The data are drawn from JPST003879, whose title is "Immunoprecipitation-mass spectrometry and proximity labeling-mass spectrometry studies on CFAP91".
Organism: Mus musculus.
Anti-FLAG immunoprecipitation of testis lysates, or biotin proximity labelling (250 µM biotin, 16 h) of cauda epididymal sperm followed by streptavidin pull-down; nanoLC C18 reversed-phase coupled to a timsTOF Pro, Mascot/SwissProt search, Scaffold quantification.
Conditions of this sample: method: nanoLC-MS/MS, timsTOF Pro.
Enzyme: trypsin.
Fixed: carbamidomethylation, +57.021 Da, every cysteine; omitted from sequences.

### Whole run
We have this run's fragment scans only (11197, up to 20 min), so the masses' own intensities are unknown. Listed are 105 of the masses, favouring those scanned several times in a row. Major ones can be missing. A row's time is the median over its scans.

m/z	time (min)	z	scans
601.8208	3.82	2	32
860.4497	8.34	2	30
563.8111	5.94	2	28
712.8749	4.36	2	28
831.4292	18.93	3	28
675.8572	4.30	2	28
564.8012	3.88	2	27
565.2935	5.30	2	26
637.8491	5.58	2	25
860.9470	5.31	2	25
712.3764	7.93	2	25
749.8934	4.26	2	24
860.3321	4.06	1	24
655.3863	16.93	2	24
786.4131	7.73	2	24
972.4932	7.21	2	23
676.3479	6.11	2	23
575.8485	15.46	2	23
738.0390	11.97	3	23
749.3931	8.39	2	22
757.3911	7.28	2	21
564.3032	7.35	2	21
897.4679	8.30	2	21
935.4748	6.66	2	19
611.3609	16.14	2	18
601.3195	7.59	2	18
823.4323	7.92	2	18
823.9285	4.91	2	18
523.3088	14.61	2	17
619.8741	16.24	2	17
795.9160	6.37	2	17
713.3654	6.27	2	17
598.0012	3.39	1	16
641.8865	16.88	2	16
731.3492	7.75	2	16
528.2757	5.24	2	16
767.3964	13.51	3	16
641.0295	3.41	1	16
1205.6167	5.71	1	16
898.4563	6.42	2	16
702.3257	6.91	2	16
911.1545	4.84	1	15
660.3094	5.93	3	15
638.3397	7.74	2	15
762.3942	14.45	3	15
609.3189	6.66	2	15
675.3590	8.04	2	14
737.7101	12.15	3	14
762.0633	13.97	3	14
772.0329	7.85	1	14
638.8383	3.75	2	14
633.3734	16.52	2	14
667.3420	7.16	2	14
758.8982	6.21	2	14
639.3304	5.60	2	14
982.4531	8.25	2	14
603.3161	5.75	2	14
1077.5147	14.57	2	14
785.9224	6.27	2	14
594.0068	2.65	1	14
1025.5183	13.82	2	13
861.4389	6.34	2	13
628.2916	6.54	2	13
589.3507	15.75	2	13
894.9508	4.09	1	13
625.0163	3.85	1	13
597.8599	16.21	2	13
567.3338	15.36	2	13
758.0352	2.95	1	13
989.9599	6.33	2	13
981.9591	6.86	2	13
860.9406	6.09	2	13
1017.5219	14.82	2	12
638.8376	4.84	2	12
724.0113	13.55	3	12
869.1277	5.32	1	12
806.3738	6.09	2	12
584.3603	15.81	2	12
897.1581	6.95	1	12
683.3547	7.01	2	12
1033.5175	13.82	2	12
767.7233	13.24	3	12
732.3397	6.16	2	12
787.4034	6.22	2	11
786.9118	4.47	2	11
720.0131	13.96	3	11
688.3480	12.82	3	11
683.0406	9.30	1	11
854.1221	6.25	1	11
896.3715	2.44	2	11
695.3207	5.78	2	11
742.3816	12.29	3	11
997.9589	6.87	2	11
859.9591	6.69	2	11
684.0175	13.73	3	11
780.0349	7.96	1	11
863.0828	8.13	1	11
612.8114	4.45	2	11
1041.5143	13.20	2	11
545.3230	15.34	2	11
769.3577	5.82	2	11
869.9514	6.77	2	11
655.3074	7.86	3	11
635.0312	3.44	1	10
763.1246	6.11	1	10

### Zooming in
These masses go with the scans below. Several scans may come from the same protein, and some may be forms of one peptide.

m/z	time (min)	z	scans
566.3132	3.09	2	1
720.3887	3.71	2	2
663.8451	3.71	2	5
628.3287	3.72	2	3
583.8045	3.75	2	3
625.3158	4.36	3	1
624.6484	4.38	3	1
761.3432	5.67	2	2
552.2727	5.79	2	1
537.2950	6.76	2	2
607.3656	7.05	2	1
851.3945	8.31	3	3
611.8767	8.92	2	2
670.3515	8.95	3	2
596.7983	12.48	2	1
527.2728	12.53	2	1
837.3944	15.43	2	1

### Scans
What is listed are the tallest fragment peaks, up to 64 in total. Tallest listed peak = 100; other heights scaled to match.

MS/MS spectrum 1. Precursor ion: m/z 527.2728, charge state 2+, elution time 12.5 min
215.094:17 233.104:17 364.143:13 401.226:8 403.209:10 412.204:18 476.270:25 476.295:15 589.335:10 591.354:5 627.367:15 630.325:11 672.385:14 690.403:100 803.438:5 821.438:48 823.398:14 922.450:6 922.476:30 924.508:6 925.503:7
Fragment matches: y4+ = 476.270, y6+ = 690.403, y7+ = 821.438, y8+ = 922.476, b3+ = 364.143, y6-H2O+ = 672.385, y7-H2O+ = 803.438
Putative peptide: MTMTLGLMR (confidence 98%)
Protein: Tektin-like protein 1 (Tektl1, Q9D4K7)

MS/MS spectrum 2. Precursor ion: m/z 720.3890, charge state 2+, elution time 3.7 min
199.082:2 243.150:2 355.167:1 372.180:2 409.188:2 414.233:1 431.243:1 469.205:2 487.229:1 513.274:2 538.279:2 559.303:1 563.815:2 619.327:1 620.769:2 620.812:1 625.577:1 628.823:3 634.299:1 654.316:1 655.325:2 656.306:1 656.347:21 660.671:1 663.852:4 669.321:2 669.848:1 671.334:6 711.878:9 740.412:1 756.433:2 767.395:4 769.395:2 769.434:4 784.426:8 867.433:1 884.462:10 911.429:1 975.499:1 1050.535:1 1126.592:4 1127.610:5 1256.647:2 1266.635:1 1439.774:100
Fragment matches: y3+ = 431.243, y4+ = 559.303, y5+ = 656.347, y6+ = 769.434, y7+ = 884.462, y9+ = 1126.592, y11++ = 663.852, b6+ = 671.334, b7+ = 784.426, y7-NH3+ = 867.433, y10-H2O++ = 619.327, y11-NH3++ = 655.325, b6-NH3+ = 654.316, b7-NH3+ = 767.395, a7+ = 756.433, p-NH3++ = 711.878, p+ = 1439.774
Putative peptide: LAENKDLPQQQR (confidence 99%)
Protein: EF-hand calcium-binding domain-containing protein 5 (Efcab5, A0JP43)

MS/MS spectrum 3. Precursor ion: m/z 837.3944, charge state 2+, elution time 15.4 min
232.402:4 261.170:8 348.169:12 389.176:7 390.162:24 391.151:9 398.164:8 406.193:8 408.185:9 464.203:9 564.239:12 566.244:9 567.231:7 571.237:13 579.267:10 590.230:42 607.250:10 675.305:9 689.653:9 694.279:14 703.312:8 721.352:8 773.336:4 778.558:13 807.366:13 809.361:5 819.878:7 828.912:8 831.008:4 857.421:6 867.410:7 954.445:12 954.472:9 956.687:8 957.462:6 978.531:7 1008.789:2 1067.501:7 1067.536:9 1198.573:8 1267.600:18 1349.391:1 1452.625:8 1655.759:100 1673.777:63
Fragment matches: y4+ = 406.193, y6+ = 694.279, y7+ = 807.366, y8+ = 954.445, y9+ = 1067.536, y11+ = 1267.600, b5+ = 607.250, b7+ = 867.410, b5-NH3+ = 590.230, b6-NH3+ = 703.312, b12-H2O+ = 1452.625, p+ = 1673.777
Putative peptide: QMFAELFLQCDSGK (confidence 90%)
Protein: EF-hand calcium-binding domain-containing protein 5 (Efcab5, A0JP43)

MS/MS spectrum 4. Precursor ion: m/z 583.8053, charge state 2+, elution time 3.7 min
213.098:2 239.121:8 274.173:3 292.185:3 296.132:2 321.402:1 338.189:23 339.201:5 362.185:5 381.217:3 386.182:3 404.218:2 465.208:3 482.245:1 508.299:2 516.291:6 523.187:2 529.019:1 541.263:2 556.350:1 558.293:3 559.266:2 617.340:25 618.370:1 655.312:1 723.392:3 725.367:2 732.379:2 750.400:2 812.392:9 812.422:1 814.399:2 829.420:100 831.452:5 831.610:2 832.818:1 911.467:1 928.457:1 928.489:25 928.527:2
Fragment matches: y4+ = 516.291, y5+ = 617.340, y7+ = 829.420, y8+ = 928.489, y3-NH3+ = 386.182, y7-NH3+ = 812.392, y8-NH3+ = 911.467, internal PDTIN = 541.263, internal PDTINN = 655.312
Putative peptide: THVPDTINNR (confidence 90%)
Protein: EF-hand calcium-binding domain-containing protein 5 (Efcab5, A0JP43)

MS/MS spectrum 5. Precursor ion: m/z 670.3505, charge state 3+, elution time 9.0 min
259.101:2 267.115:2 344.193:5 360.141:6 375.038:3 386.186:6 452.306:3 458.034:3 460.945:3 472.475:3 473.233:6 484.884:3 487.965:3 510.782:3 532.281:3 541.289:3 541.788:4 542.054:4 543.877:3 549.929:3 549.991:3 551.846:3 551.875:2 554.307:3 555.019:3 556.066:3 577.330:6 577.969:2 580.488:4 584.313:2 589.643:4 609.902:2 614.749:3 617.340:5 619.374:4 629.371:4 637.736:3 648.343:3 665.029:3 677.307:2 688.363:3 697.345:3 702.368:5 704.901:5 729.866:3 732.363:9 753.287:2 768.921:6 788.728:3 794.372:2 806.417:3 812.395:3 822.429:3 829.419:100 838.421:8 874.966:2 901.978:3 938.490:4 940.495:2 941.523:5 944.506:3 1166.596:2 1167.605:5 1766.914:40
Fragment matches: y5+ = 617.340, y6+ = 732.363, y7+ = 829.419, y10+ = 1166.596, y13++ = 768.921, y15+ = 1766.914, y15+++ = 589.643, y16++ = 940.495, b4+ = 473.233, b8+ = 944.506, b9++ = 541.289, y3-NH3+ = 386.186, y7-NH3+ = 812.395, y15-H2O++ = 874.966, b6-H2O+ = 697.345, b9-H2O++ = 532.281, internal TEE = 360.141, b9++ iso1 = 541.788
Putative peptide: EITEELKTHVPDTINNR (confidence 99%)
Protein: EF-hand calcium-binding domain-containing protein 5 (Efcab5, A0JP43)

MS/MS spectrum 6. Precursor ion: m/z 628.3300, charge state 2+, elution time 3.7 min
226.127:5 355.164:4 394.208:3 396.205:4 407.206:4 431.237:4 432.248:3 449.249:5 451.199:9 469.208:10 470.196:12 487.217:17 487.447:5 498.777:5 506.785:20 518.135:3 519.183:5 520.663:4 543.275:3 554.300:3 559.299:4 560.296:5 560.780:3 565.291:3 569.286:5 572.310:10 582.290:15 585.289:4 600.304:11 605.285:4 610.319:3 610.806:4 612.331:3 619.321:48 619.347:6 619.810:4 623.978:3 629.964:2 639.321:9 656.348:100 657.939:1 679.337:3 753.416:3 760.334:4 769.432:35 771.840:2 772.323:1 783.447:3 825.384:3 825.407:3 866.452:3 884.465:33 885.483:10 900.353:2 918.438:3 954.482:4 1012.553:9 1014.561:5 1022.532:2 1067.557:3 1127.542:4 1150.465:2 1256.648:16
Relative to scan 2, the neutral mass is about 184.12 Da lighter. Shared peaks include that scan's y3+, y4+, y5+, y6+ and y7+. Shifted by that mass: scan 2's b6+ to 487.217 (b4+ here), b7+ to 600.304 (b5+ here).
Fragment matches: y3+ = 431.237, y4+ = 559.299, y5+ = 656.348, y6+ = 769.432, y7+ = 884.465, y8+ = 1012.553, y8++ = 506.785, b4+ = 487.217, b5+ = 600.304, b7+ = 825.407, y5-NH3+ = 639.321, y7-H2O+ = 866.452, b3-NH3+ = 355.164, b4-H2O+ = 469.208, b4-NH3+ = 470.196, b5-H2O+ = 582.290, b6-H2O+ = 679.337, p-H2O++ = 619.321, p-NH3++ = 619.810
Putative peptide: ENKDLPQQQR (confidence 99%)
Protein: EF-hand calcium-binding domain-containing protein 5 (Efcab5, A0JP43)

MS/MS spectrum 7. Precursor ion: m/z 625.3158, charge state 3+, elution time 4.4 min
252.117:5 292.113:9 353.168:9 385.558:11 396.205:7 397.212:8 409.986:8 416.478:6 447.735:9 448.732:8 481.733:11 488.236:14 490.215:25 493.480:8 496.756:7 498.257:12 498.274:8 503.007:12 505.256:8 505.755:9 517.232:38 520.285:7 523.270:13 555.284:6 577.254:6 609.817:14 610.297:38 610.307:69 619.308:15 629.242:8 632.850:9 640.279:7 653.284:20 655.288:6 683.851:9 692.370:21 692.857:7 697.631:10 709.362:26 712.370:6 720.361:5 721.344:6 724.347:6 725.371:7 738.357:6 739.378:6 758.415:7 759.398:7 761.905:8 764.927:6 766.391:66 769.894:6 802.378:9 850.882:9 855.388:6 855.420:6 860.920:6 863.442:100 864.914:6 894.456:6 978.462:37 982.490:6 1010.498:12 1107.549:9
Fragment matches: y4+ = 523.270, y5+ = 610.297, y6+ = 709.362, y7+ = 766.391, y8+ = 863.442, y9+ = 978.462, b4+ = 490.215, b5+ = 653.284, b7+ = 894.456, b7++ = 447.735, b8++ = 505.256, b8++ iso1 = 505.755
Putative peptide: HNTHYIKDPGVSGYQR selected as M+2 (confidence 99%)
Protein: EF-hand calcium-binding domain-containing protein 5 (Efcab5, A0JP43)

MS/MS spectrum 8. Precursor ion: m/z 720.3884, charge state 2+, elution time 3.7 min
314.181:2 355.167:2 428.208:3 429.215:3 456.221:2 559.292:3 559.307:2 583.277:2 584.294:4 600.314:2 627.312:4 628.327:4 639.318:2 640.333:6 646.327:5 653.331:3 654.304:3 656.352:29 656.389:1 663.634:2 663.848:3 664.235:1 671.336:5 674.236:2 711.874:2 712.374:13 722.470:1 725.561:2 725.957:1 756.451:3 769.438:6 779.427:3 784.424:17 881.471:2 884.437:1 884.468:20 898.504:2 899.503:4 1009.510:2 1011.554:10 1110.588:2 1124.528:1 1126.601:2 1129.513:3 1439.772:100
The same precursor as scan 2 and at about the same time. The peaks in common include scan 2's b6+, b7+, y4+, y5+, y6+, y7+, y9+ and y11++.
Fragment matches: y4+ = 559.292, y5+ = 656.352, y6+ = 769.438, y7+ = 884.468, y9+ = 1126.601, y10++ = 628.327, y11++ = 663.848, b4+ = 428.208, b6+ = 671.336, b7+ = 784.424, b8+ = 881.471, y5-NH3+ = 639.318, b6-H2O+ = 653.331, b6-NH3+ = 654.304, p-NH3++ = 711.874, p+ = 1439.772
Putative peptide: LAENKDLPQQQR (confidence 99%)
Protein: EF-hand calcium-binding domain-containing protein 5 (Efcab5, A0JP43)

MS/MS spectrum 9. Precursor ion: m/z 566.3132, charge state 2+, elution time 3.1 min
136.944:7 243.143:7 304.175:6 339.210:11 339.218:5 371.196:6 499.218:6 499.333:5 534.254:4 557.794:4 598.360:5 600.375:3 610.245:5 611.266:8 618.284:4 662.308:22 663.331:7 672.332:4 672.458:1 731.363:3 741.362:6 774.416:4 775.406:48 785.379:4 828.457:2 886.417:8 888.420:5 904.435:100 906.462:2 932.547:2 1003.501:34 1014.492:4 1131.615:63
Fragment matches: y4+ = 534.254, y5+ = 662.308, y6+ = 775.406, y7+ = 904.435, y8+ = 1003.501, b5+ = 598.360, y7-H2O+ = 886.417, p-NH3++ = 557.794
Putative peptide: KVELQEETR (confidence 99%)
Protein: Regulator of G-protein signaling 22 (Rgs22, G3UYX5)

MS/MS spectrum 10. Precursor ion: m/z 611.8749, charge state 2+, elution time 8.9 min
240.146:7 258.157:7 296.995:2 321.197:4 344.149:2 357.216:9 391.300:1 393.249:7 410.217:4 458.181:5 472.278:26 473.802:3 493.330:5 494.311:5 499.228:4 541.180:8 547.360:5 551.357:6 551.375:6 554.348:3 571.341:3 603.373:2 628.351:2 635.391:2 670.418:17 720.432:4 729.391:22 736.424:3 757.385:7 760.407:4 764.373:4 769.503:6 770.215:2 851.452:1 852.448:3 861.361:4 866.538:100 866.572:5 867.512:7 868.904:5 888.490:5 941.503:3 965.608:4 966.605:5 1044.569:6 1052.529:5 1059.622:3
Fragment matches: y4+ = 472.278, y5+ = 571.341, y6+ = 670.418, y8+ = 866.538, y9+ = 965.608, y10++ = 547.360, b3+ = 357.216, b10-NH3+ = 1059.622, p-NH3++ = 603.373
Putative peptide: EKVPVVVPEVK (confidence 99%)
Protein: A kinase (PRKA) anchor protein 14 (Akap14, Q3V0I7)

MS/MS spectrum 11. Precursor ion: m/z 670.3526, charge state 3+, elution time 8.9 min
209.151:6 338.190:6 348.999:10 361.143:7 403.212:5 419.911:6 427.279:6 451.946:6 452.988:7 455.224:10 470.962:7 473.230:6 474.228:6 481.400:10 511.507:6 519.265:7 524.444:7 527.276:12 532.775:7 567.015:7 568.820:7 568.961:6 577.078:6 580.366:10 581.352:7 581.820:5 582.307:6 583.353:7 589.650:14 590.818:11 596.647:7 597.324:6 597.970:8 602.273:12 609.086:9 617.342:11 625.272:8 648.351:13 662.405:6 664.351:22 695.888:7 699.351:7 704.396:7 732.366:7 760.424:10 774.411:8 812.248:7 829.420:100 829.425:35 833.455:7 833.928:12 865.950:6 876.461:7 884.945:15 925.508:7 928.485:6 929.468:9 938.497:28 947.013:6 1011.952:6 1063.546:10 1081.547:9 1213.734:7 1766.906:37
The same precursor as scan 5 and at about the same time. The peaks in common include that scan's b4+, y5+, y6+, y7+ and y15+.
Fragment matches: y3+ = 403.212, y5+ = 617.342, y6+ = 732.366, y7+ = 829.420, y8+ = 928.485, y12++ = 704.396, y15+ = 1766.906, b4+ = 473.230, b5+ = 602.273, b9+ = 1081.547, b10++ = 590.818, y12-NH3++ = 695.888, b4-H2O+ = 455.224, b9-H2O+ = 1063.546, b9-NH3++ = 532.775, b10-H2O++ = 581.820, b10-NH3++ = 582.307, p-H2O+++ = 664.351
Putative peptide: EITEELKTHVPDTINNR (confidence 99%)
Protein: EF-hand calcium-binding domain-containing protein 5 (Efcab5, A0JP43)

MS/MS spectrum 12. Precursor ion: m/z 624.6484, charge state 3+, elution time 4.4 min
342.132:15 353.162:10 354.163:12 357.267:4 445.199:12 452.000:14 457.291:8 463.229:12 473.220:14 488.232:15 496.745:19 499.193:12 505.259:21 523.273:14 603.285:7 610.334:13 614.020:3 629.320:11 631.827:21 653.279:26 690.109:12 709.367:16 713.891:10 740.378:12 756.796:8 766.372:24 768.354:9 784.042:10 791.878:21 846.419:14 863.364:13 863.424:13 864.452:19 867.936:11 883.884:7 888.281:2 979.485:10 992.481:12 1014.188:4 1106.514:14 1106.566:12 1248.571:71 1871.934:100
Fragment matches: y4+ = 523.273, y6+ = 709.367, y8+ = 863.424, y10+ = 1106.566, y11++ = 610.334, y15++ = 867.936, b3+ = 353.162, b5+ = 653.279, b6+ = 766.372, b8++ = 505.259, b11++ = 631.827, y8-NH3+ = 846.419, b8-NH3+ = 992.481, b8-NH3++ = 496.745, p+ = 1871.934
Putative peptide: HNTHYIKDPGVSGYQR (confidence 90%)
Protein: EF-hand calcium-binding domain-containing protein 5 (Efcab5, A0JP43)

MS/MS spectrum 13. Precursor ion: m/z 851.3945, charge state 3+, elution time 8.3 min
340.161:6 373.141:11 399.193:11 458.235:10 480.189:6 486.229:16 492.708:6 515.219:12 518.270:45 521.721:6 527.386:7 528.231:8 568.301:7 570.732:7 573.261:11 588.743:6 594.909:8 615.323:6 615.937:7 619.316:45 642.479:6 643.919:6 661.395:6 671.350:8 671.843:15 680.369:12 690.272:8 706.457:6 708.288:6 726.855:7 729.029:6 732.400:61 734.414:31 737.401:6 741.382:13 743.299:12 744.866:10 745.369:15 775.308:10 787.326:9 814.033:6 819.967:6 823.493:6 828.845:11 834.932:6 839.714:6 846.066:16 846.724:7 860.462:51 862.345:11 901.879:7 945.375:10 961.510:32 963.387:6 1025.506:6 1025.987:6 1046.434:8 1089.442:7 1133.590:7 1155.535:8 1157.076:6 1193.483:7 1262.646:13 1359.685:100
Fragment matches: y4+ = 518.270, y5+ = 619.316, y6+ = 732.400, y7+ = 860.462, y8+ = 961.510, y10+ = 1133.590, y11+ = 1262.646, y12+ = 1359.685, y13++ = 744.866, b3+ = 373.141, b4+ = 486.229, b5+ = 573.261, b7+ = 775.308, b8+ = 862.345, b9+ = 963.387, b11+ = 1193.483, y12-H2O++ = 671.350, y12-NH3++ = 671.843, b9-H2O+ = 945.375, b10-H2O+ = 1046.434, y13++ iso1 = 745.369
Putative peptide: DQELSSDSTTEPETATQLTSQQR (confidence 99%)
Protein: EF-hand calcium-binding domain-containing protein 5 (Efcab5, A0JP43)

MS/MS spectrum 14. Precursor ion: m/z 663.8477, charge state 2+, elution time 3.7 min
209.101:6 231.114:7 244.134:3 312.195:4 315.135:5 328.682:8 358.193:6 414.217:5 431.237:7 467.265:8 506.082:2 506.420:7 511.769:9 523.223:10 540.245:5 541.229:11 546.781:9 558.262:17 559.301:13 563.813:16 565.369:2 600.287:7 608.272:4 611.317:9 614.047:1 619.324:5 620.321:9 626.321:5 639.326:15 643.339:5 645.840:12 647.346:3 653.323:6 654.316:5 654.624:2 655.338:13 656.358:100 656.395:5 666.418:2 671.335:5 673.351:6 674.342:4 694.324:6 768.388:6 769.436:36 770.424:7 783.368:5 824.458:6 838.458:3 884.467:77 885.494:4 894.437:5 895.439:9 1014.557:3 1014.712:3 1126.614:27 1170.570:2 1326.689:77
Against scan 6, the neutral mass is about 71.04 Da heavier. Shared peaks include scan 6's y3+, y4+, y5+, y6+ and y7+. Moved by the same mass: scan 6's b4+ to 558.262 (b5+ here), b5+ to 671.335 (b6+ here).
Fragment matches: y3+ = 431.237, y4+ = 559.301, y5+ = 656.358, y5++ = 328.682, y6+ = 769.436, y7+ = 884.467, y9+ = 1126.614, y9++ = 563.813, b3+ = 315.135, b5+ = 558.262, b6+ = 671.335, b7+ = 768.388, y3-NH3+ = 414.217, y5-NH3+ = 639.326, y10-H2O++ = 619.324, b5-H2O+ = 540.245, b5-NH3+ = 541.229, b6-H2O+ = 653.323, b6-NH3+ = 654.316, p-NH3++ = 655.338, p+ = 1326.689, internal LPQQ = 467.265
Putative peptide: AENKDLPQQQR (confidence 99%)
Protein: EF-hand calcium-binding domain-containing protein 5 (Efcab5, A0JP43)

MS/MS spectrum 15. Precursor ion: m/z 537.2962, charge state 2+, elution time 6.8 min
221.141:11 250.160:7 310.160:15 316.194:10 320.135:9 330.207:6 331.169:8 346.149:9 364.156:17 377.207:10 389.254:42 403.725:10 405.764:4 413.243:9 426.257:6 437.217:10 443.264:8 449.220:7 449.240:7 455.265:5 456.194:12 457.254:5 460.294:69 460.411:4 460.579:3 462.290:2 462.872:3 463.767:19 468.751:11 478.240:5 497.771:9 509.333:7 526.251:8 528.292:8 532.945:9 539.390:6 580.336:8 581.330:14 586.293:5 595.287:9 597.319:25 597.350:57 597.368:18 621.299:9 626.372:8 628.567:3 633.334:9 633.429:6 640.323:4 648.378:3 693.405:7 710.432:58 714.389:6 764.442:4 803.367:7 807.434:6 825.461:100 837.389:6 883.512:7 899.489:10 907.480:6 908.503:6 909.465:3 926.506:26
Fragment matches: y3+ = 389.254, y4+ = 460.294, y5+ = 597.350, y6+ = 710.432, y7+ = 825.461, y8+ = 926.506, b3+ = 364.156, y4-NH3+ = 443.264, y6-NH3+ = 693.405, y7-H2O+ = 807.434, y8-H2O+ = 908.503, y8-NH3+ = 909.465, p-H2O++ = 528.292, internal DLHA = 437.217
Putative peptide: FTDLHATIR (confidence 99%)
Protein: EF-hand calcium-binding domain-containing protein 5 (Efcab5, A0JP43)

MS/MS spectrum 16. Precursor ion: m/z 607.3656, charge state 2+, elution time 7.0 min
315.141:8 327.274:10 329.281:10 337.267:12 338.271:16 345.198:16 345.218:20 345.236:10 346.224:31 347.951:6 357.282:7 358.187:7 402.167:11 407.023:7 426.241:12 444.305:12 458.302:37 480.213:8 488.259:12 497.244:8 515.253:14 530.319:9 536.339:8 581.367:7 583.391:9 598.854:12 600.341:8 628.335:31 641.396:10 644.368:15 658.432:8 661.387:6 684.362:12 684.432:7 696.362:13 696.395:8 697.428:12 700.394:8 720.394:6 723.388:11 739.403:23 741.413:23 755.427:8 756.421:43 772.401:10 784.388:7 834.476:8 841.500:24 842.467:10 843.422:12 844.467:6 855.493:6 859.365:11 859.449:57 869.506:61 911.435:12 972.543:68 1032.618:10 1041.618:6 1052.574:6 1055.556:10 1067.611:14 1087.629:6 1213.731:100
Fragment matches: y3+ = 345.218, y4+ = 458.302, y6+ = 644.368, y8+ = 859.449, y9+ = 972.543, b6+ = 641.396, b7+ = 756.421, b8+ = 869.506, b10+ = 1067.611, b7-NH3+ = 739.403, a3+ = 327.274, p-NH3++ = 598.854
Putative peptide: KLLSQADIPTK (confidence 99%)
Protein: EF-hand calcium-binding domain-containing protein 5 (Efcab5, A0JP43)

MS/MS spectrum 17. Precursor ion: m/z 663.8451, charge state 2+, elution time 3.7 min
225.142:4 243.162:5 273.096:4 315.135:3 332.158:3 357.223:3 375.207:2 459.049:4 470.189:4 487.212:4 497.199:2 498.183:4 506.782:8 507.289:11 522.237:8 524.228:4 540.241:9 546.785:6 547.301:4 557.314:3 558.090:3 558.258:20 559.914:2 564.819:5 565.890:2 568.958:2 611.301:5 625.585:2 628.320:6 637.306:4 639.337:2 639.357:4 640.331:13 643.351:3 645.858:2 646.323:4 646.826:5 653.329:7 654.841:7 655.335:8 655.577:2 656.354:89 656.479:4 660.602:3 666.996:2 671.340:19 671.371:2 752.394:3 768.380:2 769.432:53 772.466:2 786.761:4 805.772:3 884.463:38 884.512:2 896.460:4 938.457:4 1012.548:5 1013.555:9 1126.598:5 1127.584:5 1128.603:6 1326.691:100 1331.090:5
The same precursor as scan 14 and at about the same time. Shared peaks include scan 14's b3+, b5+, b6+, b7+, y5+, y6+, y7+ and y9+.
Fragment matches: y5+ = 656.354, y6+ = 769.432, y7+ = 884.463, y8+ = 1012.548, y8++ = 506.782, y9+ = 1126.598, y10++ = 628.320, b3+ = 315.135, b5+ = 558.258, b6+ = 671.340, b7+ = 768.380, b8+ = 896.460, y6-NH3+ = 752.394, b5-H2O+ = 540.241, b6-H2O+ = 653.329, p-H2O++ = 654.841, p-NH3++ = 655.335, p+ = 1326.691
Putative peptide: AENKDLPQQQR (confidence 99%)
Protein: EF-hand calcium-binding domain-containing protein 5 (Efcab5, A0JP43)

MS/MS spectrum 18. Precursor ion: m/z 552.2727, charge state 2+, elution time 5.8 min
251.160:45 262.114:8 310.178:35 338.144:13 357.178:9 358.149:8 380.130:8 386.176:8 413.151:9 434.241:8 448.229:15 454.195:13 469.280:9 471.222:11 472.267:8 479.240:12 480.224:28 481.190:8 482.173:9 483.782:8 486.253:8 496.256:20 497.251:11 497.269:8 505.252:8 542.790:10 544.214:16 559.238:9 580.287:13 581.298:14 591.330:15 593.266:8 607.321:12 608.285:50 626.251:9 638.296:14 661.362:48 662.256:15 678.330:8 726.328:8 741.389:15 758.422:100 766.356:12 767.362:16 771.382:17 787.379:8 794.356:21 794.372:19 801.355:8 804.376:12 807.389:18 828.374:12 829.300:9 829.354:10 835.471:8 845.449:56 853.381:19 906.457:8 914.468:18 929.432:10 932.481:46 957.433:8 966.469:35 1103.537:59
Fragment matches: y2+ = 310.178, y3+ = 496.256, y6+ = 853.381, y7+ = 966.469, b4+ = 480.224, b5+ = 608.285, b6+ = 794.356, b7+ = 957.433, a5+ = 580.287, a7+ = 929.432, p+ = 1103.537
Putative peptide: HLNDQWYK (confidence 85%); else something unlisted (confidence 15%)
Protein: Cilia- and flagella-associated protein 91 (Cfap91, Q8BRC6)

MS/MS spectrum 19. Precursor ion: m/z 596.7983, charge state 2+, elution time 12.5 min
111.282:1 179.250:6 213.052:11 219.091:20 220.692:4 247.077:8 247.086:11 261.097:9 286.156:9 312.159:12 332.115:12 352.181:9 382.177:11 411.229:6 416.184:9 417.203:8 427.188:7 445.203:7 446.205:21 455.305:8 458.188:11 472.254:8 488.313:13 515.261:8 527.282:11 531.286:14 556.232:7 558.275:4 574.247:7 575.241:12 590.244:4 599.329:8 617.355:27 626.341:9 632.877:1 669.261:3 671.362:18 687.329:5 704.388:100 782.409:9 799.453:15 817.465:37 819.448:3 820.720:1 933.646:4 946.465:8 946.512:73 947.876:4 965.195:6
Fragment matches: y4+ = 488.313, y5+ = 617.355, y6+ = 704.388, y7+ = 817.465, y8+ = 946.512, b2+ = 247.077, y7-H2O+ = 799.453
Putative peptide: DMEISEDLLK (confidence 99%)
Protein: Tektin-like protein 1 (Tektl1, Q9D4K7)

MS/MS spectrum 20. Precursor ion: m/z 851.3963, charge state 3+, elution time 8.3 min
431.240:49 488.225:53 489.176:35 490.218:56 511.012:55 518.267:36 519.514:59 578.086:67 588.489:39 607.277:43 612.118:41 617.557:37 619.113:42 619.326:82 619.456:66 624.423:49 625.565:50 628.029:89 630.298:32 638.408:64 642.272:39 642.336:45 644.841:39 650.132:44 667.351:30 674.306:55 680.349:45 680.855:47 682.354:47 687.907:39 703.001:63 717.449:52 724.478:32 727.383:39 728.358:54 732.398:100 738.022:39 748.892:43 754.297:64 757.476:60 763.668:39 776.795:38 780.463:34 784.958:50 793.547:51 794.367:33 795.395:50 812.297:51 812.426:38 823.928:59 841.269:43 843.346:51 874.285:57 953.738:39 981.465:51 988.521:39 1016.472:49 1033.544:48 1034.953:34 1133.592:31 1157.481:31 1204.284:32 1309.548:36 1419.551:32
Same precursor as scan 13 and at about the same time. The peaks in common include that scan's y4+, y5+, y6+ and y10+.
Fragment matches: y3+ = 431.240, y4+ = 518.267, y5+ = 619.326, y6+ = 732.398, y10+ = 1133.592, y12++ = 680.349, y14++ = 795.395, b13+ = 1419.551, y18-H2O++ = 981.465, b6-H2O+ = 642.272, y12++ iso1 = 680.855
Putative peptide: DQELSSDSTTEPETATQLTSQQR (confidence 90%)
Protein: EF-hand calcium-binding domain-containing protein 5 (Efcab5, A0JP43)

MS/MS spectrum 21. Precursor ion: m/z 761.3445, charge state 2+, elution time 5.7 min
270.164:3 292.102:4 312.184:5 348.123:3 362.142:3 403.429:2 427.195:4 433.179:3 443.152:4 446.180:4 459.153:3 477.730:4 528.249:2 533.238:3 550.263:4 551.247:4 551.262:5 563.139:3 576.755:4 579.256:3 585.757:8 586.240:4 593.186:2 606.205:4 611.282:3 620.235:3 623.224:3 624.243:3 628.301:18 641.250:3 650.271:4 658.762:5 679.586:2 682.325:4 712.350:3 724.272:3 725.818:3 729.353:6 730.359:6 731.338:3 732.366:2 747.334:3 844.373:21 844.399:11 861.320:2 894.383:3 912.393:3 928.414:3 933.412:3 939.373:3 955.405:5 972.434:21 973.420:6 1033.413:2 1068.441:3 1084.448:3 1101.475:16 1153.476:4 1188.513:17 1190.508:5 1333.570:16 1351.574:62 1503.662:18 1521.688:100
Fragment matches: y2+ = 312.184, y5+ = 628.301, y6+ = 729.353, y7+ = 844.373, y8+ = 972.434, y9+ = 1101.475, y9++ = 551.247, y10+ = 1188.513, y11+ = 1351.574, y12++ = 725.818, b8+ = 894.383, y5-NH3+ = 611.282, y8-NH3+ = 955.405, y9-NH3+ = 1084.448, y10-H2O++ = 585.757, y10-NH3++ = 586.240, y11-H2O+ = 1333.570, b9-H2O+ = 933.412, p+ = 1521.688
Putative peptide: AVYSEQDTGQMHR (confidence 99%)
Protein: Pyruvate carboxylase, mitochondrial (Pc, Q05920)

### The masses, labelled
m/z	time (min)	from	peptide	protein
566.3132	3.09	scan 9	KVELQEETR	Rgs22
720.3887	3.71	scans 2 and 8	LAENKDLPQQQR	Efcab5
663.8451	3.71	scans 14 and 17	AENKDLPQQQR	Efcab5
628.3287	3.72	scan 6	ENKDLPQQQR	Efcab5
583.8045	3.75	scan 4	THVPDTINNR	Efcab5
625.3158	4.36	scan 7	HNTHYIKDPGVSGYQR selected as M+2	Efcab5
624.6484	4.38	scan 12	HNTHYIKDPGVSGYQR	Efcab5
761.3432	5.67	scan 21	AVYSEQDTGQMHR	Pc
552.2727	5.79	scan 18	HLNDQWYK	Cfap91
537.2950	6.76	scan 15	FTDLHATIR	Efcab5
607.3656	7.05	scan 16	KLLSQADIPTK	Efcab5
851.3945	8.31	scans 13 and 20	DQELSSDSTTEPETATQLTSQQR	Efcab5
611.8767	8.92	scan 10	EKVPVVVPEVK	Akap14
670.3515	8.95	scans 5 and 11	EITEELKTHVPDTINNR	Efcab5
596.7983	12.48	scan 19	DMEISEDLLK	Tektl1
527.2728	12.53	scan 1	MTMTLGLMR	Tektl1
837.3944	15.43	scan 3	QMFAELFLQCDSGK	Efcab5

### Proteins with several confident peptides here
- Scans 1 and 19: 2 peptides of Tektin-like protein 1 (Tektl1, Q9D4K7). These scans cover residues 216-225 and 350-358 of its 499 residues.
- Scans 2, 3, 4, 5, 6, 7, 8, 11, 12, 13, 14, 15, 16, 17 and 20: 10 peptides of EF-hand calcium-binding domain-containing protein 5 (Efcab5, A0JP43). These scans cover residues 9-19, 33-48, 52-68, 159-172, 252-286 and 691-699 of its 1406 residues.